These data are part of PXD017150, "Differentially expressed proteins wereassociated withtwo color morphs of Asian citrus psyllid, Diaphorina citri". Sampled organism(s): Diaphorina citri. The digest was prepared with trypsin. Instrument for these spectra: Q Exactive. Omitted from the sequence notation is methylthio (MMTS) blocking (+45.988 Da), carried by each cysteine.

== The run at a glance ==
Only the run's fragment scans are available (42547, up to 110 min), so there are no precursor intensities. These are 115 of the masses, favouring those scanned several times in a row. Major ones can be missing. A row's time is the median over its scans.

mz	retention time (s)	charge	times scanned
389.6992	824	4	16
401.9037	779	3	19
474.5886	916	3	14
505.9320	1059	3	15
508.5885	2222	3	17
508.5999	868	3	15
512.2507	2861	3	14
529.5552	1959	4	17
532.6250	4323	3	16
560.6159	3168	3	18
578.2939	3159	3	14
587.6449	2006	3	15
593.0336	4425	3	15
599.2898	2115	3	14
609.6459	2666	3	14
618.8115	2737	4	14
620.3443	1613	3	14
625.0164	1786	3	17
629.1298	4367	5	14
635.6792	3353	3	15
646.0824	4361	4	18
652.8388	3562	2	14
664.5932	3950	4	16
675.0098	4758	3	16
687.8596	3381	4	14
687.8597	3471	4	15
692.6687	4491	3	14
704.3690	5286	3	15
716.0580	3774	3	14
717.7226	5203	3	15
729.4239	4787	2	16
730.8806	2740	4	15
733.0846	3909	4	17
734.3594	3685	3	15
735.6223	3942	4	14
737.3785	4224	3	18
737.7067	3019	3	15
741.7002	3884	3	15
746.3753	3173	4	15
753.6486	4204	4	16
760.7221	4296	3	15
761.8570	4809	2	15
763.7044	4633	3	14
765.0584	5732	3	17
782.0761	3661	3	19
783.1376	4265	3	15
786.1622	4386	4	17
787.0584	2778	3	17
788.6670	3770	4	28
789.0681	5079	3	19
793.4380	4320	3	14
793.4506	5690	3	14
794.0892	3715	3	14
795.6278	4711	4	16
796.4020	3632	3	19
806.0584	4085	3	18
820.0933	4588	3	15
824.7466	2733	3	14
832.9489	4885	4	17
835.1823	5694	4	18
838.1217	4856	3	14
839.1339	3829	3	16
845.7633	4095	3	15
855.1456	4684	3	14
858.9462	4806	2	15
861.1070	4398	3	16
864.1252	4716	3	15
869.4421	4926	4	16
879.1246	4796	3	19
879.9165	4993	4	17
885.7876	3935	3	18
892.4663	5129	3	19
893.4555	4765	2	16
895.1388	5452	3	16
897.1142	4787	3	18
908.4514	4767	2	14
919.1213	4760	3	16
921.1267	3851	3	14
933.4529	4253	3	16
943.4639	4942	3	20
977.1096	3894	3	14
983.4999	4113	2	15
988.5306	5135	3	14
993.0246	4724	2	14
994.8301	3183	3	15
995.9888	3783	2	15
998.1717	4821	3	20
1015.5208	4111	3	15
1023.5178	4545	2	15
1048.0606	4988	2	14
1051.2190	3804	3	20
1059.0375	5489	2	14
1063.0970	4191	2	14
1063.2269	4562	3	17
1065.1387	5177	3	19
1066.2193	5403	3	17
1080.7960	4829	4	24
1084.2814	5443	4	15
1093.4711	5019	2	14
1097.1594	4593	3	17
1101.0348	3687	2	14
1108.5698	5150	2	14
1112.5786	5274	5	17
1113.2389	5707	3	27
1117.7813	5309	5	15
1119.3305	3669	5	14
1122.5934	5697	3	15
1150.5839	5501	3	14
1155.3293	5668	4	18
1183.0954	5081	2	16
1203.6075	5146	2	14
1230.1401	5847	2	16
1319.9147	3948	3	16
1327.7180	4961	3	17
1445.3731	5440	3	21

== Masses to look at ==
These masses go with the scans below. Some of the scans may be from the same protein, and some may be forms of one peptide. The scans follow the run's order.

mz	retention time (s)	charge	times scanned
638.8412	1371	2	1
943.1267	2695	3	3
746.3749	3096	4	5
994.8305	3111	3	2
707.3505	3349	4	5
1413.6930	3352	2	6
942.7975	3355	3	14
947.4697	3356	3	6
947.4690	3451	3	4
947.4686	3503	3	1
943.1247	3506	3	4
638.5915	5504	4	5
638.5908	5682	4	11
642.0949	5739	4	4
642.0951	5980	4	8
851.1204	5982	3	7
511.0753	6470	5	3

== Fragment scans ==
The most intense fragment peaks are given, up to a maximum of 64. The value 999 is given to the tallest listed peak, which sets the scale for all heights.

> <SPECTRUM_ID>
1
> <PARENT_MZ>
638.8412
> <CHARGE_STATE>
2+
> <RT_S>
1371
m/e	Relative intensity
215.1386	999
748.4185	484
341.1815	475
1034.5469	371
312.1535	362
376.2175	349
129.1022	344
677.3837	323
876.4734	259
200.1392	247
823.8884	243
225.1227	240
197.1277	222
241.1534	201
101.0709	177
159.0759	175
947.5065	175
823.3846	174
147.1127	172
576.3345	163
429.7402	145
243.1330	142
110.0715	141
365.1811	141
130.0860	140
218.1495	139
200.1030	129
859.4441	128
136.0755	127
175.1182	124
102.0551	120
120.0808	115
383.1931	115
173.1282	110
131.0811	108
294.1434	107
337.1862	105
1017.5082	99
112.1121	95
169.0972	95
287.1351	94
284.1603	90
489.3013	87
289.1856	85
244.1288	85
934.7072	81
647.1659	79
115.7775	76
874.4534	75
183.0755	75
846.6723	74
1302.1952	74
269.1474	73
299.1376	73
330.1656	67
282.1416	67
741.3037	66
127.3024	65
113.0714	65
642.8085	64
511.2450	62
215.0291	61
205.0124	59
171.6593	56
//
Peak identities:
- y1, 147.11
- y2, 218.15
- y3, 289.19
- y4, 376.22
- y5, 489.30
- y6, 576.33
- y7, 677.38
- y8, 748.42
- y9, 876.47
- y10, 947.51
- y11, 1034.55
- b2, 243.13
- b3, 330.17
- y1-H2O, 129.10
- y1-NH3, 130.09
- y2-H2O, 200.14
- y9-NH3, 859.44
- y9-H2O^2+, 429.74
- y11-NH3, 1017.51
- b2-H2O, 225.12
- b3-H2O, 312.15
- b4-H2O, 383.19
- b5-H2O, 511.25
- a1, 102.06
- a2, 215.14
- int. SA-CO, 131.08
- int. SA, 159.08
- int. AQ, 200.10
- int. SAQ, 287.14
- Q immonium, 101.07
Peptide: ELSAQATSISAAK (confidence 0.99)
Protein: Myosin heavy chain, muscle-like (LOC103512418, A0A3Q0IZQ4)

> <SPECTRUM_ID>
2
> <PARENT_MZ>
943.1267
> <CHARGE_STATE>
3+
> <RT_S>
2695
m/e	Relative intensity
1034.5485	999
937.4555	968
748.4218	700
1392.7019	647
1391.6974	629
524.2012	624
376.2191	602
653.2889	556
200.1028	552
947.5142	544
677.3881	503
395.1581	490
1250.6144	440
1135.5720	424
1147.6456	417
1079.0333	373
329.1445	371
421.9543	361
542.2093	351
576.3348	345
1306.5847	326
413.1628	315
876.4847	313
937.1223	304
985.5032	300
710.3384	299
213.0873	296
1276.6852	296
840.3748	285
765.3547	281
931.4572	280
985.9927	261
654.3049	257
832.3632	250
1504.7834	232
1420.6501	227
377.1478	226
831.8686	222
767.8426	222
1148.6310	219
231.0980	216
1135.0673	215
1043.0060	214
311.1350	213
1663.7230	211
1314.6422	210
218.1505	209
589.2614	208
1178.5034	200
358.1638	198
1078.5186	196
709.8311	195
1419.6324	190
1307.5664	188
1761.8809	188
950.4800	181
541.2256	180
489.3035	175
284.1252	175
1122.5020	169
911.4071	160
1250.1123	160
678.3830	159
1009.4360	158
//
Against scan 1, this peptide measures about 1550.69 Da heavier. Recurring here: scan 1's y4, y5, y6, y7, y8, y9, y10 and y11.
Peak identities:
- y2, 218.15
- y4, 376.22
- y5, 489.30
- y6, 576.33
- y7, 677.39
- y8, 748.42
- y9, 876.48
- y10, 947.51
- y11, 1034.55
- y12, 1147.65
- y13, 1276.69
- y14, 1391.70
- y15, 1504.78
- y17, 1761.88
- y19^2+, 985.50
- y20^2+, 1043.01
- y21^2+, 1078.52
- y22^2+, 1135.07
- y24^2+, 1250.11
- y25^2+, 1314.64
- b2, 200.10
- b3, 329.14
- b3-H2O, 311.14
- b4-NH3, 413.16
- b5-H2O, 541.23
- b5-NH3, 542.21
- b6-H2O, 654.30
- b8-H2O, 840.37
- b9-H2O, 911.41
- b11-NH3, 1178.50
- b11-H2O^2+, 589.26
- b12-H2O^2+, 653.29
- b13-NH3, 1419.63
- b13-H2O^2+, 709.83
- b14-NH3^2+, 767.84
- b15-NH3, 1663.72
- b15-H2O^2+, 831.87
- b15-NH3^2+, 832.36
- p-H2O^3+, 937.12
- p-NH3^3+, 937.46
- int. ET-H2O, 213.09
- int. ET, 231.10
- int. LN[+0.9840]E, 358.16
- b13-H2O^2+ isotope, 710.34
- y22^2+ isotope, 1135.57
- y24^2+ isotope, 1250.61
- y14 isotope, 1392.70
Peptide: QAETELADAHEQLN[+0.9840]ELSAQATSISAAK (confidence 0.98)
Protein: Myosin heavy chain, muscle-like (LOC103512418, A0A3Q0IZQ4)

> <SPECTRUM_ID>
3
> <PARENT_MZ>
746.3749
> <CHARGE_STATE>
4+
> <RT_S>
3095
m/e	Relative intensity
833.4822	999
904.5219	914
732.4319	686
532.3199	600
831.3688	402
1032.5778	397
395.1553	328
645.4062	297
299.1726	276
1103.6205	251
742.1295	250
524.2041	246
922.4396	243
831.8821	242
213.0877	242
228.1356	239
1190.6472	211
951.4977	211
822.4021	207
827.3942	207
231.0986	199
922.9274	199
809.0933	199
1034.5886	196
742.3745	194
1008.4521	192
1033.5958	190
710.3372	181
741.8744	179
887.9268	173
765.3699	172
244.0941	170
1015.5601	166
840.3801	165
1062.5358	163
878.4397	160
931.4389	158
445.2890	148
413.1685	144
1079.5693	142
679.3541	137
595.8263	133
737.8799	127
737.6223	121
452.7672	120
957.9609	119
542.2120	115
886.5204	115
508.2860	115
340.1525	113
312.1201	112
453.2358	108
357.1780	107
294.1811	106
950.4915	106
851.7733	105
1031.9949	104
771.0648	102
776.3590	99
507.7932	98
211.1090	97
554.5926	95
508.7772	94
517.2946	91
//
Peak identities:
- y4, 445.29
- y5, 532.32
- y6, 645.41
- y7, 732.43
- y8, 833.48
- y9, 904.52
- y9^2+, 452.77
- y10, 1032.58
- y11, 1103.62
- y12, 1190.65
- y12^2+, 595.83
- y22^3+, 771.06
- y24^3+, 851.77
- b15^2+, 840.38
- y9-H2O, 886.52
- y10-NH3, 1015.56
- y10-H2O^2+, 507.79
- y10-NH3^2+, 508.29
- y18-NH3^2+, 950.49
- b3-NH3, 312.12
- b4-NH3, 413.17
- b5-NH3, 542.21
- b15-H2O^2+, 831.37
- b16-H2O^2+, 887.93
- b17-H2O^2+, 931.44
- p-H2O^4+, 741.87
- p-NH3^4+, 742.13
- int. ET-H2O, 213.09
- int. LN, 228.14
- int. ET, 231.10
- int. NE, 244.09
- int. LNE, 357.18
- p-NH3^4+ isotope, 742.37
Peptide: QAETELADAHEQLNELSAQATSISAAKR (confidence 0.90)
Protein: Myosin heavy chain, muscle-like (LOC103512418, A0A3Q0IZQ4)

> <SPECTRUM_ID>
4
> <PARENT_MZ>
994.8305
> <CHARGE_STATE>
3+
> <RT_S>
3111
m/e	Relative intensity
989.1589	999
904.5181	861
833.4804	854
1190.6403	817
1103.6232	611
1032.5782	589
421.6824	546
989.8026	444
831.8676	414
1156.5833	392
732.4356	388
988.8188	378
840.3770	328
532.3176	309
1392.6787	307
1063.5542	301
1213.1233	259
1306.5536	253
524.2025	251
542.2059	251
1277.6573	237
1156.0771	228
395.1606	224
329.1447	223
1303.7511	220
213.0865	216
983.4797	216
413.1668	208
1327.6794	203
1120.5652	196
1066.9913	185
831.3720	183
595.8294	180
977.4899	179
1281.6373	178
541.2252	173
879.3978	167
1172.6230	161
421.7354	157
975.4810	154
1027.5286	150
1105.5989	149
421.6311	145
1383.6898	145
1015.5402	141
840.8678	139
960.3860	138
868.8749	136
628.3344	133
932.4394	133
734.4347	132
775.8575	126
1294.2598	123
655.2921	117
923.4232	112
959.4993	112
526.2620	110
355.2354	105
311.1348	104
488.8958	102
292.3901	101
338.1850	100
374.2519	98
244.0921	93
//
The same neutral mass as scan 3, at another charge and at about the same time. The peaks in common include that scan's y5, y7, y8, y9, y10, y11, y12 and y12^2+.
Peak identities:
- y3, 374.25
- y5, 532.32
- y7, 732.44
- y8, 833.48
- y9, 904.52
- y10, 1032.58
- y11, 1103.62
- y12, 1190.64
- y12^2+, 595.83
- y13, 1303.75
- y19^2+, 1027.53
- y21^2+, 1120.57
- y22^2+, 1156.08
- y25^2+, 1327.68
- b3, 329.14
- b14^2+, 775.86
- b15^2+, 840.38
- y10-NH3, 1015.54
- y12-H2O, 1172.62
- y26-NH3^2+, 1383.69
- b3-H2O, 311.13
- b4-NH3, 413.17
- b5-H2O, 541.23
- b5-NH3, 542.21
- b6-NH3, 655.29
- b12-NH3, 1306.55
- b15-H2O^2+, 831.37
- b15-NH3^2+, 831.87
- b20-NH3^2+, 1066.99
- p-H2O^3+, 988.82
- p-NH3^3+, 989.16
- int. NE, 244.09
- y22^2+ isotope, 1156.58
Peptide: QAETELADAHEQLNELSAQATSISAAKR (confidence 0.99)
Protein: Myosin heavy chain, muscle-like (LOC103512418, A0A3Q0IZQ4)

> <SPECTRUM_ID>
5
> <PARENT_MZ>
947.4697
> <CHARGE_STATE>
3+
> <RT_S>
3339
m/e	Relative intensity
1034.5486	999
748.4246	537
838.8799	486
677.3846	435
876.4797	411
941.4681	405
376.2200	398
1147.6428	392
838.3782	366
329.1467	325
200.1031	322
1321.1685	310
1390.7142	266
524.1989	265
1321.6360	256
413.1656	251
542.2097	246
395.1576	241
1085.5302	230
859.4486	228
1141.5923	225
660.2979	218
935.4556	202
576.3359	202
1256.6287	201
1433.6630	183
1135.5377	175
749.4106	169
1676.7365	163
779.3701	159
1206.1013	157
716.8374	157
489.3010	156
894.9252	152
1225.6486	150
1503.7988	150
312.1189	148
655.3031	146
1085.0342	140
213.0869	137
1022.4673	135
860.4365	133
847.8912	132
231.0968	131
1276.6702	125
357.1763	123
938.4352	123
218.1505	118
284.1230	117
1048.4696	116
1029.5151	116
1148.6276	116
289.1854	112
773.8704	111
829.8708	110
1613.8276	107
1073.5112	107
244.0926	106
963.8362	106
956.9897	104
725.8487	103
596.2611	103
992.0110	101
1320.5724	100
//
Compared with scan 2, this peptide measures about 13.03 Da heavier. Shared peaks include scan 2's y5, y6, y7, y8, y9, y11, y12 and y13. Shifted by that mass, divided by the ion's charge: that scan's y19^2+ to 992.01, y21^2+ to 1085.03, y22^2+ to 1141.59, y24^2+ to 1256.63, y25^2+ to 1321.17.
Peak identities:
- y2, 218.15
- y3, 289.19
- y4, 376.22
- y5, 489.30
- y6, 576.34
- y7, 677.38
- y8, 748.42
- y9, 876.48
- y11, 1034.55
- y12, 1147.64
- y13, 1276.67
- y14, 1390.71
- y15, 1503.80
- y19^2+, 992.01
- y21^2+, 1085.03
- y22^2+, 1141.59
- y23^2+, 1206.10
- y24^2+, 1256.63
- y25^2+, 1321.17
- b2, 200.10
- b3, 329.15
- b13^2+, 725.85
- y9-NH3, 859.45
- y16-H2O, 1613.83
- b3-NH3, 312.12
- b4-NH3, 413.17
- b5-NH3, 542.21
- b6-NH3, 655.30
- b10-H2O, 1048.47
- b11-H2O^2+, 596.26
- b12-NH3, 1320.57
- b12-H2O^2+, 660.30
- b13-NH3, 1433.66
- b13-H2O^2+, 716.84
- b14-H2O^2+, 773.87
- b15-NH3, 1676.74
- b15-H2O^2+, 838.38
- b15-NH3^2+, 838.88
- b16-H2O^2+, 894.93
- b17-H2O^2+, 938.44
- b20-H2O^2+, 1073.51
- p-H2O^3+, 941.47
- int. ET-H2O, 213.09
- int. ET, 231.10
- int. NE, 244.09
- int. LNE, 357.18
- y21^2+ isotope, 1085.53
Peptide: QAETELADAHE[+14.0157]QLNELSAQATSISAAK (confidence 0.85) or something unlisted (confidence 0.15)
Protein: Myosin heavy chain, muscle-like (LOC103512418, A0A3Q0IZQ4)

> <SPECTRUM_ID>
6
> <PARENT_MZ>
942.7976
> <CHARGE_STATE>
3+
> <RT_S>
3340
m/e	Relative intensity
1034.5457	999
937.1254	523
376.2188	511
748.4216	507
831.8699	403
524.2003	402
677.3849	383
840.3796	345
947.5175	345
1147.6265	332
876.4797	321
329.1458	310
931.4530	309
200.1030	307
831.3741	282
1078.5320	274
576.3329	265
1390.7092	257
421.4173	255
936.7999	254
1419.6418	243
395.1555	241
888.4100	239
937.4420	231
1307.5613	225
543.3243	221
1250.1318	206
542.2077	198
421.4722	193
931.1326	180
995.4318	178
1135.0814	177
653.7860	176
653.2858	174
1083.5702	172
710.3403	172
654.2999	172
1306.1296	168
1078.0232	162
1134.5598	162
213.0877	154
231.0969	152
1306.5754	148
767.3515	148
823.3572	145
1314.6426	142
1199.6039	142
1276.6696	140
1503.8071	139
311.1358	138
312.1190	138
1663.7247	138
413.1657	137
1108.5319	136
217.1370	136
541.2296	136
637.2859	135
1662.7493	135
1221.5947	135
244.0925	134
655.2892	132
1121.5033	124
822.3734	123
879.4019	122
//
Compared with scan 2, this peptide measures about 0.99 Da lighter. Recurring here: scan 2's y6, y7, y8, y9, y10, y11, y12 and y13. Shifted by that mass, divided by the ion's charge: scan 2's y14 to 1390.71, y15 to 1503.81, y21^2+ to 1078.02, y22^2+ to 1134.56.
Peak identities:
- y4, 376.22
- y6, 576.33
- y7, 677.38
- y8, 748.42
- y9, 876.48
- y10, 947.52
- y11, 1034.55
- y12, 1147.63
- y13, 1276.67
- y14, 1390.71
- y15, 1503.81
- y21^2+, 1078.02
- y22^2+, 1134.56
- b2, 200.10
- b3, 329.15
- b15^2+, 840.38
- b3-H2O, 311.14
- b3-NH3, 312.12
- b4-NH3, 413.17
- b5-H2O, 541.23
- b5-NH3, 542.21
- b6-H2O, 654.30
- b6-NH3, 655.29
- b12-NH3, 1306.58
- b12-H2O^2+, 653.29
- b12-NH3^2+, 653.79
- b13-NH3, 1419.64
- b14-NH3^2+, 767.35
- b15-NH3, 1662.75
- b15-H2O^2+, 831.37
- b15-NH3^2+, 831.87
- b16-NH3^2+, 888.41
- p-H2O^3+, 936.80
- p-NH3^3+, 937.13
- int. ET-H2O, 213.09
- int. ET, 231.10
- int. NE, 244.09
- y21^2+ isotope, 1078.53
Peptide: QAETELADAHEQLNELSAQATSISAAK (confidence 0.99)
Protein: Myosin heavy chain, muscle-like (LOC103512418, A0A3Q0IZQ4)

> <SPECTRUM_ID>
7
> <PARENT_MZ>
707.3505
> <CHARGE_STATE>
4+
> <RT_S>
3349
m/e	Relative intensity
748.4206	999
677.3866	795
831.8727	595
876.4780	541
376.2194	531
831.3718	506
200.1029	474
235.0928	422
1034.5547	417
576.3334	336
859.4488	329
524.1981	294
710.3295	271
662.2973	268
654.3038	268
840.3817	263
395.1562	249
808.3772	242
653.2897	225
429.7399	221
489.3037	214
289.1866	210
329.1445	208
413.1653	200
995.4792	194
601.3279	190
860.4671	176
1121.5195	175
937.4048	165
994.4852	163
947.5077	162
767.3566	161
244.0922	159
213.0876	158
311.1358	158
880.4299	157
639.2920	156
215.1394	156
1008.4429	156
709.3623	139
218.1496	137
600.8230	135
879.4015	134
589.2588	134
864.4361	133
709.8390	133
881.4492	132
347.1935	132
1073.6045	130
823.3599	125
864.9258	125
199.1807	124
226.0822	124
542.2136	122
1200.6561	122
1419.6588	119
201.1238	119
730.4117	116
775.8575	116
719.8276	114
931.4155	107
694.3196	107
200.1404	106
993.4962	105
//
The same neutral mass as scan 6, in a different charge state and at about the same time. Shared peaks include scan 6's b15^2+, y4, y6, y7, y8, y9, y10 and y11.
Peak identities:
- y2, 218.15
- y3, 289.19
- y4, 376.22
- y5, 489.30
- y6, 576.33
- y7, 677.39
- y8, 748.42
- y9, 876.48
- y10, 947.51
- y11, 1034.55
- b2, 200.10
- b3, 329.14
- b12^2+, 662.30
- b14^2+, 775.86
- b15^2+, 840.38
- y2-H2O, 200.14
- y2-NH3, 201.12
- y8-H2O, 730.41
- y9-NH3, 859.45
- y9-H2O^2+, 429.74
- b3-H2O, 311.14
- b4-NH3, 413.17
- b5-NH3, 542.21
- b6-H2O, 654.30
- b11-H2O^2+, 589.26
- b12-H2O^2+, 653.29
- b13-NH3^2+, 710.33
- b15-H2O^2+, 831.37
- b15-NH3^2+, 831.87
- int. NE-H2O, 226.08
- int. NE, 244.09
Peptide: QAETELADAHEQLNELSAQATSISAAK (confidence 0.99)
Protein: Myosin heavy chain, muscle-like (LOC103512418, A0A3Q0IZQ4)

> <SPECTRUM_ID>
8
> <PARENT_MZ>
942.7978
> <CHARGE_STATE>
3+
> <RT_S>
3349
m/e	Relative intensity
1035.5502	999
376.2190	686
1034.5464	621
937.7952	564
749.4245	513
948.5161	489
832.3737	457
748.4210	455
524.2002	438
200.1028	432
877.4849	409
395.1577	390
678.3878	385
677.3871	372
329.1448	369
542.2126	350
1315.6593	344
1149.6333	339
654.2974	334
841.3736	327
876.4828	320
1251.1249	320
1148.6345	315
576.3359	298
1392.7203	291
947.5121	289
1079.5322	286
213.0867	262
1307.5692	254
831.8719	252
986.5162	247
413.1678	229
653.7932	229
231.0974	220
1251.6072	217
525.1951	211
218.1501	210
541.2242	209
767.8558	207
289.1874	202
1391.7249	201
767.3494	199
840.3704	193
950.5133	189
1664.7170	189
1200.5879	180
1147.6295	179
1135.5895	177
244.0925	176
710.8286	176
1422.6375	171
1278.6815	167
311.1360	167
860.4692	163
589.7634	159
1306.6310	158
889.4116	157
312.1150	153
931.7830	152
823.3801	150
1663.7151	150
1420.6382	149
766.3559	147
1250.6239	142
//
Same precursor as scan 6 and at about the same time. The peaks in common include that scan's y4, y6, y7, y8, y9, y10, y11 and y12.
Peak identities:
- y2, 218.15
- y3, 289.19
- y4, 376.22
- y6, 576.34
- y7, 677.39
- y8, 748.42
- y9, 876.48
- y10, 947.51
- y11, 1034.55
- y12, 1147.63
- b2, 200.10
- b3, 329.14
- b15^2+, 840.37
- b3-H2O, 311.14
- b3-NH3, 312.12
- b4-NH3, 413.17
- b5-H2O, 541.22
- b5-NH3, 542.21
- b14-NH3^2+, 767.35
- b15-NH3^2+, 831.87
- b14-NH3^2+ isotope, 767.86
- b15-NH3^2+ isotope, 832.37
Peptide: QAETELADAHEQLNELSAQATSISAAK (confidence 0.90)
Protein: Myosin heavy chain, muscle-like (LOC103512418, A0A3Q0IZQ4)

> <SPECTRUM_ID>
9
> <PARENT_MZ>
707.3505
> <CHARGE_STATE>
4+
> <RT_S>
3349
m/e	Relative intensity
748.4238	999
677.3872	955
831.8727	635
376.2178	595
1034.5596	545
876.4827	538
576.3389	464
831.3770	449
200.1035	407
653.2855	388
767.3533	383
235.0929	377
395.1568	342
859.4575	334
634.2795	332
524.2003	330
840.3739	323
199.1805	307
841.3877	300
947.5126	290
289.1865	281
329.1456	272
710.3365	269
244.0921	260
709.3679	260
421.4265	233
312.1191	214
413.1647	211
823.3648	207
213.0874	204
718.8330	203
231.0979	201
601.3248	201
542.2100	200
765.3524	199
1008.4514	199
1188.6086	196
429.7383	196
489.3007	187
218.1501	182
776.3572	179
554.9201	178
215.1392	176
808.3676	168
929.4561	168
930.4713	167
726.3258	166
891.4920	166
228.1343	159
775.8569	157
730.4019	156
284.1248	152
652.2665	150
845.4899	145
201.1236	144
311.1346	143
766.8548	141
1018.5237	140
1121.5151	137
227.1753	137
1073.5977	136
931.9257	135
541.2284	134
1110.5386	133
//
The same precursor as scan 7 and at about the same time. Recurring here: that scan's y4, y5, y6, y7, y8, y9, y10 and y11.
Peak identities:
- y2, 218.15
- y3, 289.19
- y4, 376.22
- y5, 489.30
- y6, 576.34
- y7, 677.39
- y8, 748.42
- y9, 876.48
- y10, 947.51
- y11, 1034.56
- b2, 200.10
- b3, 329.15
- b13^2+, 718.83
- b14^2+, 775.86
- b15^2+, 840.37
- y2-NH3, 201.12
- y8-H2O, 730.40
- y9-NH3, 859.46
- y9-H2O^2+, 429.74
- y10-NH3, 930.47
- b3-H2O, 311.13
- b3-NH3, 312.12
- b4-NH3, 413.16
- b5-H2O, 541.23
- b5-NH3, 542.21
- b7-NH3, 726.33
- b12-H2O^2+, 653.29
- b13-NH3^2+, 710.34
- b14-H2O^2+, 766.85
- b14-NH3^2+, 767.35
- b15-H2O^2+, 831.38
- b15-NH3^2+, 831.87
- b17-NH3^2+, 931.93
- int. ET-H2O, 213.09
- int. LN, 228.13
- int. ET, 231.10
- int. NE, 244.09
- b14^2+ isotope, 776.36
Peptide: QAETELADAHEQLNELSAQATSISAAK (confidence 0.99)
Protein: Myosin heavy chain, muscle-like (LOC103512418, A0A3Q0IZQ4)

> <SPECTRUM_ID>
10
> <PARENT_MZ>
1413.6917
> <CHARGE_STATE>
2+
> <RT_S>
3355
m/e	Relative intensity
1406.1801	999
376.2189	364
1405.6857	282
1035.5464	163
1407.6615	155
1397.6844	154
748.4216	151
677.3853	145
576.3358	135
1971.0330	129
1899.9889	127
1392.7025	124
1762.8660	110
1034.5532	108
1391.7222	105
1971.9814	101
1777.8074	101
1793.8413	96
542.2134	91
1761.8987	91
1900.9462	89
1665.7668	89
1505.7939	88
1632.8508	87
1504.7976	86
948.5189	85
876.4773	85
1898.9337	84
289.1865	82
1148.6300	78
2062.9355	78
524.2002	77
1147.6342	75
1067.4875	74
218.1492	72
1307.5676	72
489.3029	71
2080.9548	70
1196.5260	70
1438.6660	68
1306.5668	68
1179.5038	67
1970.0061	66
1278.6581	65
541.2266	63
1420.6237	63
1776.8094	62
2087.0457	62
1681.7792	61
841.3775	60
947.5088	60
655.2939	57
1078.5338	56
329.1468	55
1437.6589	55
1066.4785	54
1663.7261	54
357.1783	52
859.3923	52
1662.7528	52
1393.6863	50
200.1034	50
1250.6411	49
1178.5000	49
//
The same neutral mass as scan 6, in a different charge state and at about the same time. Recurring here: scan 6's y4, y6, y7, y8, y9, y10, y11 and y12.
Peak identities:
- y2, 218.15
- y3, 289.19
- y4, 376.22
- y5, 489.30
- y6, 576.34
- y7, 677.39
- y8, 748.42
- y9, 876.48
- y10, 947.51
- y11, 1034.55
- y12, 1147.63
- b2, 200.10
- b3, 329.15
- b10, 1066.48
- b5-H2O, 541.23
- b5-NH3, 542.21
- b6-NH3, 655.29
- b11-NH3, 1178.50
- b12-NH3, 1306.57
- int. LNE, 357.18
- y12 isotope, 1148.63
- b11-NH3 isotope, 1179.50
- b12-NH3 isotope, 1307.57
Peptide: QAETELADAHEQLNELSAQATSISAAK (confidence 0.99)
Protein: Myosin heavy chain, muscle-like (LOC103512418, A0A3Q0IZQ4)

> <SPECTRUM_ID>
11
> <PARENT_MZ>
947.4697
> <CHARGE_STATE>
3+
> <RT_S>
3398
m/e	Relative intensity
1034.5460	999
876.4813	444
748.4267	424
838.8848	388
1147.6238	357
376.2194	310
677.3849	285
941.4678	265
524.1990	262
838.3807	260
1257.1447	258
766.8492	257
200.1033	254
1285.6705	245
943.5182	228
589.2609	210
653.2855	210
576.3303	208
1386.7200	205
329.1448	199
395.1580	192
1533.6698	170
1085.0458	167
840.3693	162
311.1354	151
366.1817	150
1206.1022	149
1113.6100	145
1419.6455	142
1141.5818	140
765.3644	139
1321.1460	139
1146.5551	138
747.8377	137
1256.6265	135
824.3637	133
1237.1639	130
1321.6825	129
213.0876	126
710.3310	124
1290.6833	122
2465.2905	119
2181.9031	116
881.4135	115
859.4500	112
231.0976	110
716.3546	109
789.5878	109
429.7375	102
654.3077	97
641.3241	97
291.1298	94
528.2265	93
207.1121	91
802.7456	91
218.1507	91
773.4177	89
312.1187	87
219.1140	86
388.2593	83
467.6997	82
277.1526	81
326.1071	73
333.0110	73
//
The same precursor as scan 5. A modification may sit on another residue here, which would move the fragments between the two sites. Shared peaks include that scan's y9, y11, y12, y21^2+, y22^2+, y23^2+, y24^2+ and y25^2+.
Peak identities:
- y2, 218.15
- y4, 376.22
- y6, 576.33
- y7, 677.38
- y8, 748.43
- y9, 876.48
- y11, 1034.55
- y12, 1147.62
- y13, 1290.68
- y21^2+, 1085.05
- y22^2+, 1141.58
- y23^2+, 1206.10
- y24^2+, 1256.63
- y25^2+, 1321.15
- b2, 200.10
- b3, 329.14
- y9-NH3, 859.45
- y9-H2O^2+, 429.74
- y14-H2O, 1386.72
- b3-H2O, 311.14
- b3-NH3, 312.12
- b6-H2O, 654.31
- b8-H2O, 840.37
- b11-H2O^2+, 589.26
- b12-H2O^2+, 653.29
- b13-NH3, 1419.65
- b13-NH3^2+, 710.33
- b14-NH3, 1533.67
- b14-H2O^2+, 766.85
- b15-H2O^2+, 838.38
- b15-NH3^2+, 838.88
- p-H2O^3+, 941.47
- int. ET-H2O, 213.09
- int. ET, 231.10
Peptide: QAETELADAHEQLNE[+14.0157]LSAQATSISAAK (confidence 0.90)
Protein: Myosin heavy chain, muscle-like (LOC103512418, A0A3Q0IZQ4)

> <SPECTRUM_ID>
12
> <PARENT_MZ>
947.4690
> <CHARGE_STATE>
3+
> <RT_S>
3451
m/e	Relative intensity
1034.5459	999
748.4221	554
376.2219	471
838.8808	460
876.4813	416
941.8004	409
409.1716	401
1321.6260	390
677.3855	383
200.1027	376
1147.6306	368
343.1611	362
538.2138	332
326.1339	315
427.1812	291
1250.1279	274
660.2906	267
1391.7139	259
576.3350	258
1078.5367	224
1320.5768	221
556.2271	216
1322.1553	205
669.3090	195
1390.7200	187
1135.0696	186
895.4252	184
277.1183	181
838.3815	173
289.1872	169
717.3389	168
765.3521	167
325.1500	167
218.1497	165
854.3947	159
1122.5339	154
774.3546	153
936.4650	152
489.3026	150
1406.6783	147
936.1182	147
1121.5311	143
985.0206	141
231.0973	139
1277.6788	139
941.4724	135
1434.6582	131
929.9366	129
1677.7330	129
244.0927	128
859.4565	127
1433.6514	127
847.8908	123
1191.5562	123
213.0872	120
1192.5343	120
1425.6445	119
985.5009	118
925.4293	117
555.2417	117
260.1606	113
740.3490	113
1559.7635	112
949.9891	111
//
The same precursor as scan 5, but 2 min later. A modification may sit on another residue here, which would move the fragments between the two sites. Recurring here: that scan's y5, y6, y7, y8, y9, y11, y12 and y14.
Peak identities:
- y2, 218.15
- y3, 289.19
- y4, 376.22
- y5, 489.30
- y6, 576.34
- y7, 677.39
- y8, 748.42
- y9, 876.48
- y11, 1034.55
- y12, 1147.63
- y14, 1390.72
- b2, 200.10
- b3, 343.16
- b12^2+, 669.31
- y9-NH3, 859.46
- b3-H2O, 325.15
- b3-NH3, 326.13
- b4-NH3, 427.18
- b5-H2O, 555.24
- b5-NH3, 556.23
- b7-NH3, 740.35
- b8-H2O, 854.39
- b9-H2O, 925.43
- b12-NH3, 1320.58
- b12-H2O^2+, 660.29
- b13-NH3, 1433.65
- b13-NH3^2+, 717.34
- b14-NH3^2+, 774.35
- b15-H2O^2+, 838.38
- b15-NH3^2+, 838.88
- b16-NH3^2+, 895.43
- p-H2O^3+, 941.47
- p-NH3^3+, 941.80
- int. TE-H2O, 213.09
- int. TE, 231.10
- int. NE, 244.09
- y14 isotope, 1391.71
- b13-NH3 isotope, 1434.66
Peptide: QAE[+14.0157]TELADAHEQLNELSAQATSISAAK (confidence 0.90)
Protein: Myosin heavy chain, muscle-like (LOC103512418, A0A3Q0IZQ4)

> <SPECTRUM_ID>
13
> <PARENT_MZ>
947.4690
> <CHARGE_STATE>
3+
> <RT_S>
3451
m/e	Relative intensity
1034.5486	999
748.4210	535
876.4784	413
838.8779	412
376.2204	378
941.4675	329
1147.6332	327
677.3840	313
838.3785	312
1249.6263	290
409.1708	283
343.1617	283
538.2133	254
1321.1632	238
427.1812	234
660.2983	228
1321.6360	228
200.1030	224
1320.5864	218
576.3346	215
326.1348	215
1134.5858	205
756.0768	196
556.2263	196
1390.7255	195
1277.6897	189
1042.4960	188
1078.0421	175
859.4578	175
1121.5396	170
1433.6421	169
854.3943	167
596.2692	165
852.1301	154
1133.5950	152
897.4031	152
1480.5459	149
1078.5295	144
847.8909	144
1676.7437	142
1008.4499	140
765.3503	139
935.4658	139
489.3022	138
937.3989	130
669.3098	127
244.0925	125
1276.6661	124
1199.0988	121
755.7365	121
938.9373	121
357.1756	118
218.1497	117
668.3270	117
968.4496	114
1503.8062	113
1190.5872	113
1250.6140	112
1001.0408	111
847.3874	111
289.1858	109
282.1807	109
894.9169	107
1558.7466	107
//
The same precursor as scan 12 and at about the same time. Shared peaks include that scan's y5, y6, y7, y8, y9, y11, y12 and y14.
Peak identities:
- y2, 218.15
- y3, 289.19
- y4, 376.22
- y5, 489.30
- y6, 576.33
- y7, 677.38
- y8, 748.42
- y9, 876.48
- y11, 1034.55
- y12, 1147.63
- y13, 1276.67
- y14, 1390.73
- y15, 1503.81
- y21^2+, 1078.04
- y22^2+, 1134.59
- y23^2+, 1199.10
- y24^2+, 1249.63
- y25^2+, 1321.16
- b2, 200.10
- b3, 343.16
- b12^2+, 669.31
- b15^2+, 847.39
- y9-NH3, 859.46
- y23-NH3^2+, 1190.59
- b3-NH3, 326.13
- b4-NH3, 427.18
- b5-NH3, 556.23
- b6-H2O, 668.33
- b8-H2O, 854.39
- b11-H2O^2+, 596.27
- b12-NH3, 1320.59
- b12-H2O^2+, 660.30
- b13-NH3, 1433.64
- b15-NH3, 1676.74
- b15-H2O^2+, 838.38
- b15-NH3^2+, 838.88
- b16-H2O^2+, 894.92
- b17-NH3^2+, 938.94
- p-H2O^3+, 941.47
- int. NE, 244.09
- int. LNE, 357.18
- b15^2+ isotope, 847.89
Peptide: QAE[+14.0157]TELADAHEQLNELSAQATSISAAK (confidence 0.90)
Protein: Myosin heavy chain, muscle-like (LOC103512418, A0A3Q0IZQ4)

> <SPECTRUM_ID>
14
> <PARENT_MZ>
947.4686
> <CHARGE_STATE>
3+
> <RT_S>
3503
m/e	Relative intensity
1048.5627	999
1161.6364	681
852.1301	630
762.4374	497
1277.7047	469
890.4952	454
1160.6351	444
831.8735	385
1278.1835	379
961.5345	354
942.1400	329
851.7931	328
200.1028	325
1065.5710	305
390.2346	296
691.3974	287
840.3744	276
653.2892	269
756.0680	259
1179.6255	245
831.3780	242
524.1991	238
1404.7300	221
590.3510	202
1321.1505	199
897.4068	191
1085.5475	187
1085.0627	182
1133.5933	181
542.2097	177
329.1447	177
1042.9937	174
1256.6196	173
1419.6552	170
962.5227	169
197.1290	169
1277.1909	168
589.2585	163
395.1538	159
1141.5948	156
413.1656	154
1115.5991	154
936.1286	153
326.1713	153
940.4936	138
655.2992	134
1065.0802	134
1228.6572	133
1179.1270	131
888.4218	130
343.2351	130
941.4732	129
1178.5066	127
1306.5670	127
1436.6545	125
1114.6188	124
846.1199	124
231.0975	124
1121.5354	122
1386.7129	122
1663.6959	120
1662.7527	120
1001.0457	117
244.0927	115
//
Peak identities: no ion series assigned
Peptide: no confident match

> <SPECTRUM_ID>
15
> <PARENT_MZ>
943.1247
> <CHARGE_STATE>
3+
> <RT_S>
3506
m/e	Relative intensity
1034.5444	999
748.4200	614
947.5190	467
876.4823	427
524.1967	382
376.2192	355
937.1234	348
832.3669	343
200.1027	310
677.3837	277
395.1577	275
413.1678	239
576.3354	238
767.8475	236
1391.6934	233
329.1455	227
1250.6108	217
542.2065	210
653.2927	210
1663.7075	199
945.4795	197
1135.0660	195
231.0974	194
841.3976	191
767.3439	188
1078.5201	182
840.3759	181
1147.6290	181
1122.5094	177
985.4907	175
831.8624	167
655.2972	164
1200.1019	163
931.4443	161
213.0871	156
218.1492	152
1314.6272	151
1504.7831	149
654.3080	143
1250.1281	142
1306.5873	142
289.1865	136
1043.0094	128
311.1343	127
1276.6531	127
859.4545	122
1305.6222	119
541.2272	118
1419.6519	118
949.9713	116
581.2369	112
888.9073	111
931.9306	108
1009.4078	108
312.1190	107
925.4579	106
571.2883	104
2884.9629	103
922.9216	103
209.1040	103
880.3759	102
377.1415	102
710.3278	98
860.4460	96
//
The same precursor as scan 2, but 14 min later. Recurring here: that scan's y14, y15, y19^2+, y20^2+, y21^2+, y22^2+, y24^2+ and y25^2+.
Peak identities:
- y2, 218.15
- y3, 289.19
- y4, 376.22
- y6, 576.34
- y7, 677.38
- y8, 748.42
- y9, 876.48
- y10, 947.52
- y11, 1034.54
- y12, 1147.63
- y13, 1276.65
- y14, 1391.69
- y15, 1504.78
- y18^2+, 949.97
- y19^2+, 985.49
- y20^2+, 1043.01
- y21^2+, 1078.52
- y22^2+, 1135.07
- y24^2+, 1250.13
- y25^2+, 1314.63
- b2, 200.10
- b3, 329.15
- b25^2+, 1305.62
- y9-NH3, 859.45
- b3-H2O, 311.13
- b3-NH3, 312.12
- b4-NH3, 413.17
- b5-H2O, 541.23
- b5-NH3, 542.21
- b6-H2O, 654.31
- b6-NH3, 655.30
- b8-H2O, 840.38
- b12-H2O^2+, 653.29
- b13-NH3, 1419.65
- b13-NH3^2+, 710.33
- b14-H2O^2+, 767.34
- b14-NH3^2+, 767.85
- b15-NH3, 1663.71
- b15-H2O^2+, 831.86
- b15-NH3^2+, 832.37
- b16-NH3^2+, 888.91
- b17-H2O^2+, 931.93
- p-H2O^3+, 937.12
- int. AH, 209.10
- int. ET-H2O, 213.09
- int. ET, 231.10
Peptide: QAETELADAHEQLN[+0.9840]ELSAQATSISAAK (confidence 0.98)
Protein: Myosin heavy chain, muscle-like (LOC103512418, A0A3Q0IZQ4)

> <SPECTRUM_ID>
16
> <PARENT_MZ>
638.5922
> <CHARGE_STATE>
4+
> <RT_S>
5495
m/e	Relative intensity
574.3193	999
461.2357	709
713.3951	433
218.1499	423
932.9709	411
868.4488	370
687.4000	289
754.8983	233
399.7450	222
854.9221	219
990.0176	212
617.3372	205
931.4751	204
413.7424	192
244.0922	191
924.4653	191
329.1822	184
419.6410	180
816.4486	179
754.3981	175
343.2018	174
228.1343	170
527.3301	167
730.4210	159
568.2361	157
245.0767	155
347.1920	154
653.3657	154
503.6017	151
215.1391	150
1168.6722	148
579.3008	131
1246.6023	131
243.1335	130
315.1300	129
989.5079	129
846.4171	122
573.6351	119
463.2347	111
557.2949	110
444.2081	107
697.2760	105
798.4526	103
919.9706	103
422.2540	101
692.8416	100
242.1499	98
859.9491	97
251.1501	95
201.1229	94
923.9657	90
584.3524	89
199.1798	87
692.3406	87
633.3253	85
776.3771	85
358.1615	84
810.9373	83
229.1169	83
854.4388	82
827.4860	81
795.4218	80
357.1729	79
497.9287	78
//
Peak identities:
- y2, 218.15
- y3, 347.19
- y4, 461.24
- y5, 574.32
- y6, 687.40
- y7, 816.45
- y8, 931.48
- y11, 1246.60
- y12^2+, 692.34
- y16^2+, 919.97
- b4, 527.33
- b5, 584.35
- b6, 713.40
- b7^2+, 413.74
- b10, 1168.67
- b11^2+, 653.37
- b13^2+, 754.40
- b14^2+, 810.94
- b15^2+, 868.45
- b15^3+, 579.30
- b16^2+, 932.97
- b17^2+, 989.51
- y2-NH3, 201.12
- y3-H2O, 329.18
- y4-NH3, 444.21
- y5-NH3, 557.29
- y15-H2O^2+, 854.44
- y15-NH3^2+, 854.92
- b15-NH3^2+, 859.95
- b16-H2O^2+, 923.97
- b16-NH3^2+, 924.47
- int. TL, 215.14
- int. LN, 228.13
- int. DL, 229.12
- int. LQ, 242.15
- int. LE, 243.13
- int. NE, 244.09
- int. DE, 245.08
- int. LH, 251.15
- int. NEA, 315.13
- int. LDE, 358.16
- y12^2+ isotope, 692.84
- b13^2+ isotope, 754.90
- b17^2+ isotope, 990.02
Peptide: RKLEGELQTLHSDLDELLNEAK (confidence 0.99)
Protein: Myosin heavy chain, muscle-like (LOC103512418, A0A3Q0IZQ4)

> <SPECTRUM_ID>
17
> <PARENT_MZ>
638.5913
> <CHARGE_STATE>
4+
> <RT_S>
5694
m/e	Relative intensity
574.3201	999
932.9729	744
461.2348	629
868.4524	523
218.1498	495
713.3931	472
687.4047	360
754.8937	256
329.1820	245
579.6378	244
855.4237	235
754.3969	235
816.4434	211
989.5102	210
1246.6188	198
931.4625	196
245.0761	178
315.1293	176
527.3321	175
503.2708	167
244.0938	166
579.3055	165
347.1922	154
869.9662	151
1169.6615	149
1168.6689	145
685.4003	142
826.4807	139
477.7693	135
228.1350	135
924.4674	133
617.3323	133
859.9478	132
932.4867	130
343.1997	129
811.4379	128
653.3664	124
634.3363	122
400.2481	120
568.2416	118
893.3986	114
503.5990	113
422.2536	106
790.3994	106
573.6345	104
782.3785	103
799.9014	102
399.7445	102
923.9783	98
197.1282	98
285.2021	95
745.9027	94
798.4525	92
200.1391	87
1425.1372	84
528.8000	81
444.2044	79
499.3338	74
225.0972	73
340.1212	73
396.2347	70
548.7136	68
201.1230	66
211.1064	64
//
The same precursor as scan 16, but 3 min later. The peaks in common include scan 16's y2, y3, y4, y5, y6, y7, y8 and y11.
Peak identities:
- y2, 218.15
- y3, 347.19
- y4, 461.23
- y5, 574.32
- y6, 687.40
- y7, 816.44
- y8, 931.46
- y11, 1246.62
- b2, 285.20
- b4, 527.33
- b6, 713.39
- b7, 826.48
- b8^2+, 477.77
- b10, 1168.67
- b11^2+, 653.37
- b13^2+, 754.40
- b13^3+, 503.27
- b15^2+, 868.45
- b15^3+, 579.31
- b16^2+, 932.97
- b17^2+, 989.51
- y2-H2O, 200.14
- y2-NH3, 201.12
- y3-H2O, 329.18
- y4-NH3, 444.20
- y14-H2O^2+, 790.40
- b15-NH3^2+, 859.95
- b16-H2O^2+, 923.98
- b16-NH3^2+, 924.47
- a4, 499.33
- a6, 685.40
- p-NH3^4+, 634.34
- int. HS, 225.10
- int. LN, 228.14
- int. NE, 244.09
- int. DE, 245.08
- int. NEA, 315.13
- int. LQT, 343.20
- b15^3+ isotope, 579.64
- b13^2+ isotope, 754.89
Peptide: RKLEGELQTLHSDLDELLNEAK (confidence 0.99)
Protein: Myosin heavy chain, muscle-like (LOC103512418, A0A3Q0IZQ4)

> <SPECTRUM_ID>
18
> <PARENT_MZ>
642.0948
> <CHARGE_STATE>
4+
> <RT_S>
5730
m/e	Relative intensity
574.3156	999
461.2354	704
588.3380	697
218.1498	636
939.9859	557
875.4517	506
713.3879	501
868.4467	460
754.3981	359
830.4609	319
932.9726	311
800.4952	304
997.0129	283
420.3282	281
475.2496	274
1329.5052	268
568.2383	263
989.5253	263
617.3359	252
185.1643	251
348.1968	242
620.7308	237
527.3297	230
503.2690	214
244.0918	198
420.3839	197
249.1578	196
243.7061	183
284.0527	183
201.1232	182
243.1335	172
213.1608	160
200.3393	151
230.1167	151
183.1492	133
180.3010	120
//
Peak identities:
- y2, 218.15
- y4, 461.24
- y5, 574.32
- y7, 830.46
- b4, 527.33
- b6, 713.39
- b13^2+, 754.40
- b13^3+, 503.27
- b15^2+, 868.45
- b16^2+, 939.99
- y2-NH3, 201.12
- b6-H2O^2+, 348.20
- int. LE, 243.13
- int. NE, 244.09
Peptide: RKLEGELQTLHSDLDE[+14.0157]LLNEAK (confidence 0.20) or RKLEGELQTLHSDLDELLNE[+14.0157]AK (confidence 0.15) or something unlisted (confidence 0.65)
Positional isomers that this scan does not fully resolve.
Protein: Myosin heavy chain, muscle-like (LOC103512418, A0A3Q0IZQ4), if the peptide is right

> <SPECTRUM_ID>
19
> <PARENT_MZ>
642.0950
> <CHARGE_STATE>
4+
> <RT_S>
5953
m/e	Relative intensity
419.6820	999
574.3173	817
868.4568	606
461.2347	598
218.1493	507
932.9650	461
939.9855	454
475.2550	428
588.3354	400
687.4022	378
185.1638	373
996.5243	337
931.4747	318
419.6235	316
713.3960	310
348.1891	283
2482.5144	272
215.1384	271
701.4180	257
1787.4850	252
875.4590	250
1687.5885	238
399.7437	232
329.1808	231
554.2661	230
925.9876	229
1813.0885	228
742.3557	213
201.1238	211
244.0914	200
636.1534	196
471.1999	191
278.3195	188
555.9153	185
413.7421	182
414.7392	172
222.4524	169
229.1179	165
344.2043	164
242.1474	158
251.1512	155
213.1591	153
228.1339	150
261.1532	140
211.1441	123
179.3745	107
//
Peak identities: no ion series assigned
Peptide: none found

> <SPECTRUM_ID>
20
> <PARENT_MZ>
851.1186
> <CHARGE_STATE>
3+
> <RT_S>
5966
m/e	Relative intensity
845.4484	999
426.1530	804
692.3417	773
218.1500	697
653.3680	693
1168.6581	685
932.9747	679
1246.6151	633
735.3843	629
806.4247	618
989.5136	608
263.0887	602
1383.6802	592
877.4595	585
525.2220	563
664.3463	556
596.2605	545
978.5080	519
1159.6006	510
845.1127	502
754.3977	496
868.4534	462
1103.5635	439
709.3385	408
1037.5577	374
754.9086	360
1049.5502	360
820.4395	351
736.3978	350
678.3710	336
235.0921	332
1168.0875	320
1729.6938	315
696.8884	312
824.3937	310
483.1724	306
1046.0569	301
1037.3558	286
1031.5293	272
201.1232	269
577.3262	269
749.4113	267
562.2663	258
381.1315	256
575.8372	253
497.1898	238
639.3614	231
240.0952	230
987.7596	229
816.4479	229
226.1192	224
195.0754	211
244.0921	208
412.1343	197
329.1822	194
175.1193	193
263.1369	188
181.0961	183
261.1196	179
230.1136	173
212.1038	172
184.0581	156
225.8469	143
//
Same neutral mass as scan 17, in a different charge state, but 5 min later. Recurring here: that scan's b11^2+, b13^2+, b15^2+, b16^2+, b17^2+, y2, y7 and y11.
Peak identities:
- y2, 218.15
- y7, 816.45
- y11, 1246.62
- y12, 1383.68
- y12^2+, 692.34
- b11^2+, 653.37
- b12^2+, 696.89
- b13^2+, 754.40
- b15^2+, 868.45
- b16^2+, 932.97
- b17^2+, 989.51
- b18^2+, 1046.06
- y2-NH3, 201.12
- y3-H2O, 329.18
- b10-H2O^2+, 575.84
- p-H2O^3+, 845.11
- p-NH3^3+, 845.45
- int. QT-H2O, 212.10
- int. QT, 230.11
- int. NE, 244.09
Peptide: RKLEGELQTLHSDLDELLNEAK (confidence 0.90)
Protein: Myosin heavy chain, muscle-like (LOC103512418, A0A3Q0IZQ4)

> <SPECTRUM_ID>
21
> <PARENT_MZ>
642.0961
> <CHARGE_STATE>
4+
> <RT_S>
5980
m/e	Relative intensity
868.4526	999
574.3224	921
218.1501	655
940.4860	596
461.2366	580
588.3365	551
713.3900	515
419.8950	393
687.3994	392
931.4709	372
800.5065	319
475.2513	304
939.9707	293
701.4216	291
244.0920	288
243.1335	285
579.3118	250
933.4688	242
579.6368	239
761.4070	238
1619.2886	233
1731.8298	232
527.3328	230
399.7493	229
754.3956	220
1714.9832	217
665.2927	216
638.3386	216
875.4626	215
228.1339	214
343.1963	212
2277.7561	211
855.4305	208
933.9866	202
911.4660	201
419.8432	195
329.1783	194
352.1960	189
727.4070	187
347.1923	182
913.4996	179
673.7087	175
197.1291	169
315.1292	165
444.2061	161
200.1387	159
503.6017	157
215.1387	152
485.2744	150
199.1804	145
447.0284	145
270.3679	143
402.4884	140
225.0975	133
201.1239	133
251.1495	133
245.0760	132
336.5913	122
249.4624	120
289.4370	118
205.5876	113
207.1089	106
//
Peak identities: no ion series assigned
Peptide: no reliable match

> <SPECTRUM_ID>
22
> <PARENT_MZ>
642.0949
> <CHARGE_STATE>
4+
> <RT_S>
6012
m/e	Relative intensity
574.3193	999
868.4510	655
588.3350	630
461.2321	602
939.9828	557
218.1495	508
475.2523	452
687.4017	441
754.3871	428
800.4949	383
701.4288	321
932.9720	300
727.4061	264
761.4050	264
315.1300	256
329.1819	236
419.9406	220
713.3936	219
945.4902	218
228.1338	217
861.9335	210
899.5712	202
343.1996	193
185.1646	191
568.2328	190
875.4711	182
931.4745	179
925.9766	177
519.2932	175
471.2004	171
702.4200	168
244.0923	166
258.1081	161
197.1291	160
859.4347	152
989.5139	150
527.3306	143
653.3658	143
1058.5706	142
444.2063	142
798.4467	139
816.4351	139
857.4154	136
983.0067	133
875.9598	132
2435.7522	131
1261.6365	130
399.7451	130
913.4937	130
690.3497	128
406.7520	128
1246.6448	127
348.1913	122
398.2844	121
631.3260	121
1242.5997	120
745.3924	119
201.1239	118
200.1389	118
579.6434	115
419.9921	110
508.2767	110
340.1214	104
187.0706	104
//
Peak identities:
- y2, 218.15
- y4, 461.23
- y5, 574.32
- y6, 687.40
- y7, 816.44
- y8, 945.49
- y9, 1058.57
- b3, 398.28
- b4, 527.33
- b6, 713.39
- b11^2+, 653.37
- b13^2+, 754.39
- b15^2+, 875.47
- b16^2+, 939.98
- y2-H2O, 200.14
- y2-NH3, 201.12
- y3-H2O, 329.18
- y4-NH3, 444.21
- y7-H2O, 798.45
- y11-H2O, 1242.60
- y12-H2O^2+, 690.35
- y15-NH3^2+, 861.93
- y17-NH3^2+, 983.01
- b6-H2O^2+, 348.19
- b9-H2O^2+, 519.29
- b13-H2O^2+, 745.39
- b16-NH3^2+, 931.47
- int. EG, 187.07
- int. LN, 228.13
- int. NE, 244.09
- int. NEA, 315.13
- int. LQT, 343.20
Peptide: RKLEGELQTLHSDLD[+14.0157]ELLNEAK (confidence 0.40) or RKLEGELQTLHSDLDE[+14.0157]LLNEAK (confidence 0.40) or something unlisted (confidence 0.20)
Positional isomers that this scan does not fully resolve.
Protein: Myosin heavy chain, muscle-like (LOC103512418, A0A3Q0IZQ4), if the peptide is right

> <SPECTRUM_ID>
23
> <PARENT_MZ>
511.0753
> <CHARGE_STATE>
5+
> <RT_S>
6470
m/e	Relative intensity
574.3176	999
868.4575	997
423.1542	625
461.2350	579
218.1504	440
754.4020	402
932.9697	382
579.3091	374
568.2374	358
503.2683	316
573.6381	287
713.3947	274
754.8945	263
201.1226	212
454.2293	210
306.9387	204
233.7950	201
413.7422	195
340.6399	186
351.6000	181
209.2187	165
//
The same neutral mass as scan 16, at another charge, but 16 min later. Shared peaks include scan 16's b7^2+, b13^2+, b15^2+, b15^3+, b16^2+, y2, y4 and y5.
Peak identities:
- y2, 218.15
- y4, 461.24
- y5, 574.32
- b6, 713.39
- b7^2+, 413.74
- b13^2+, 754.40
- b13^3+, 503.27
- b15^2+, 868.46
- b15^3+, 579.31
- b16^2+, 932.97
- y2-NH3, 201.12
Peptide: RKLEGELQTLHSDLDELLNEAK (confidence 0.90)
Protein: Myosin heavy chain, muscle-like (LOC103512418, A0A3Q0IZQ4)

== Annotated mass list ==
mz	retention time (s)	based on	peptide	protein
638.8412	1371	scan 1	ELSAQATSISAAK	Myosin heavy chain, muscle-like (A0A3Q0IZQ4)
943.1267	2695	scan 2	QAETELADAHEQLN[+0.9840]ELSAQATSISAAK	Myosin heavy chain, muscle-like (A0A3Q0IZQ4)
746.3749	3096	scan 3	QAETELADAHEQLNELSAQATSISAAKR	Myosin heavy chain, muscle-like (A0A3Q0IZQ4)
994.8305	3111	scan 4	QAETELADAHEQLNELSAQATSISAAKR	Myosin heavy chain, muscle-like (A0A3Q0IZQ4)
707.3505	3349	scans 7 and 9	QAETELADAHEQLNELSAQATSISAAK	Myosin heavy chain, muscle-like (A0A3Q0IZQ4)
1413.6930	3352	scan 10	QAETELADAHEQLNELSAQATSISAAK	Myosin heavy chain, muscle-like (A0A3Q0IZQ4)
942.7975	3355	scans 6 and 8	QAETELADAHEQLNELSAQATSISAAK	Myosin heavy chain, muscle-like (A0A3Q0IZQ4)
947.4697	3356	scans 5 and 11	QAETELADAHEQLNE[+14.0157]LSAQATSISAAK	Myosin heavy chain, muscle-like (A0A3Q0IZQ4)
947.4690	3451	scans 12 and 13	QAE[+14.0157]TELADAHEQLNELSAQATSISAAK	Myosin heavy chain, muscle-like (A0A3Q0IZQ4)
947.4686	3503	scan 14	not assigned	-
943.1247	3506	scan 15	QAETELADAHEQLN[+0.9840]ELSAQATSISAAK	Myosin heavy chain, muscle-like (A0A3Q0IZQ4)
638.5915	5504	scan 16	RKLEGELQTLHSDLDELLNEAK	Myosin heavy chain, muscle-like (A0A3Q0IZQ4)
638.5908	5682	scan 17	RKLEGELQTLHSDLDELLNEAK	Myosin heavy chain, muscle-like (A0A3Q0IZQ4)
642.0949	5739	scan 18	RKLEGELQTLHSDLDE[+14.0157]LLNEAK (only a guess)	Myosin heavy chain, muscle-like (A0A3Q0IZQ4), if the peptide is right
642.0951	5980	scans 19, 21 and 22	RKLEGELQTLHSDLD[+14.0157]ELLNEAK (only a guess)	Myosin heavy chain, muscle-like (A0A3Q0IZQ4), if the peptide is right
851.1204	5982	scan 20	RKLEGELQTLHSDLDELLNEAK	Myosin heavy chain, muscle-like (A0A3Q0IZQ4)
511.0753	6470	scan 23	RKLEGELQTLHSDLDELLNEAK	Myosin heavy chain, muscle-like (A0A3Q0IZQ4)

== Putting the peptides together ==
- Scans 1, 2, 3, 4, 5, 6, 7, 8, 9, 10, 11, 12, 13, 15, 16, 17, 20 and 23: 4 peptides of Myosin heavy chain, muscle-like (LOC103512418, A0A3Q0IZQ4). These scans cover residues 968-1016 of its 1228 residues. Scans 18 and 22 may belong here too.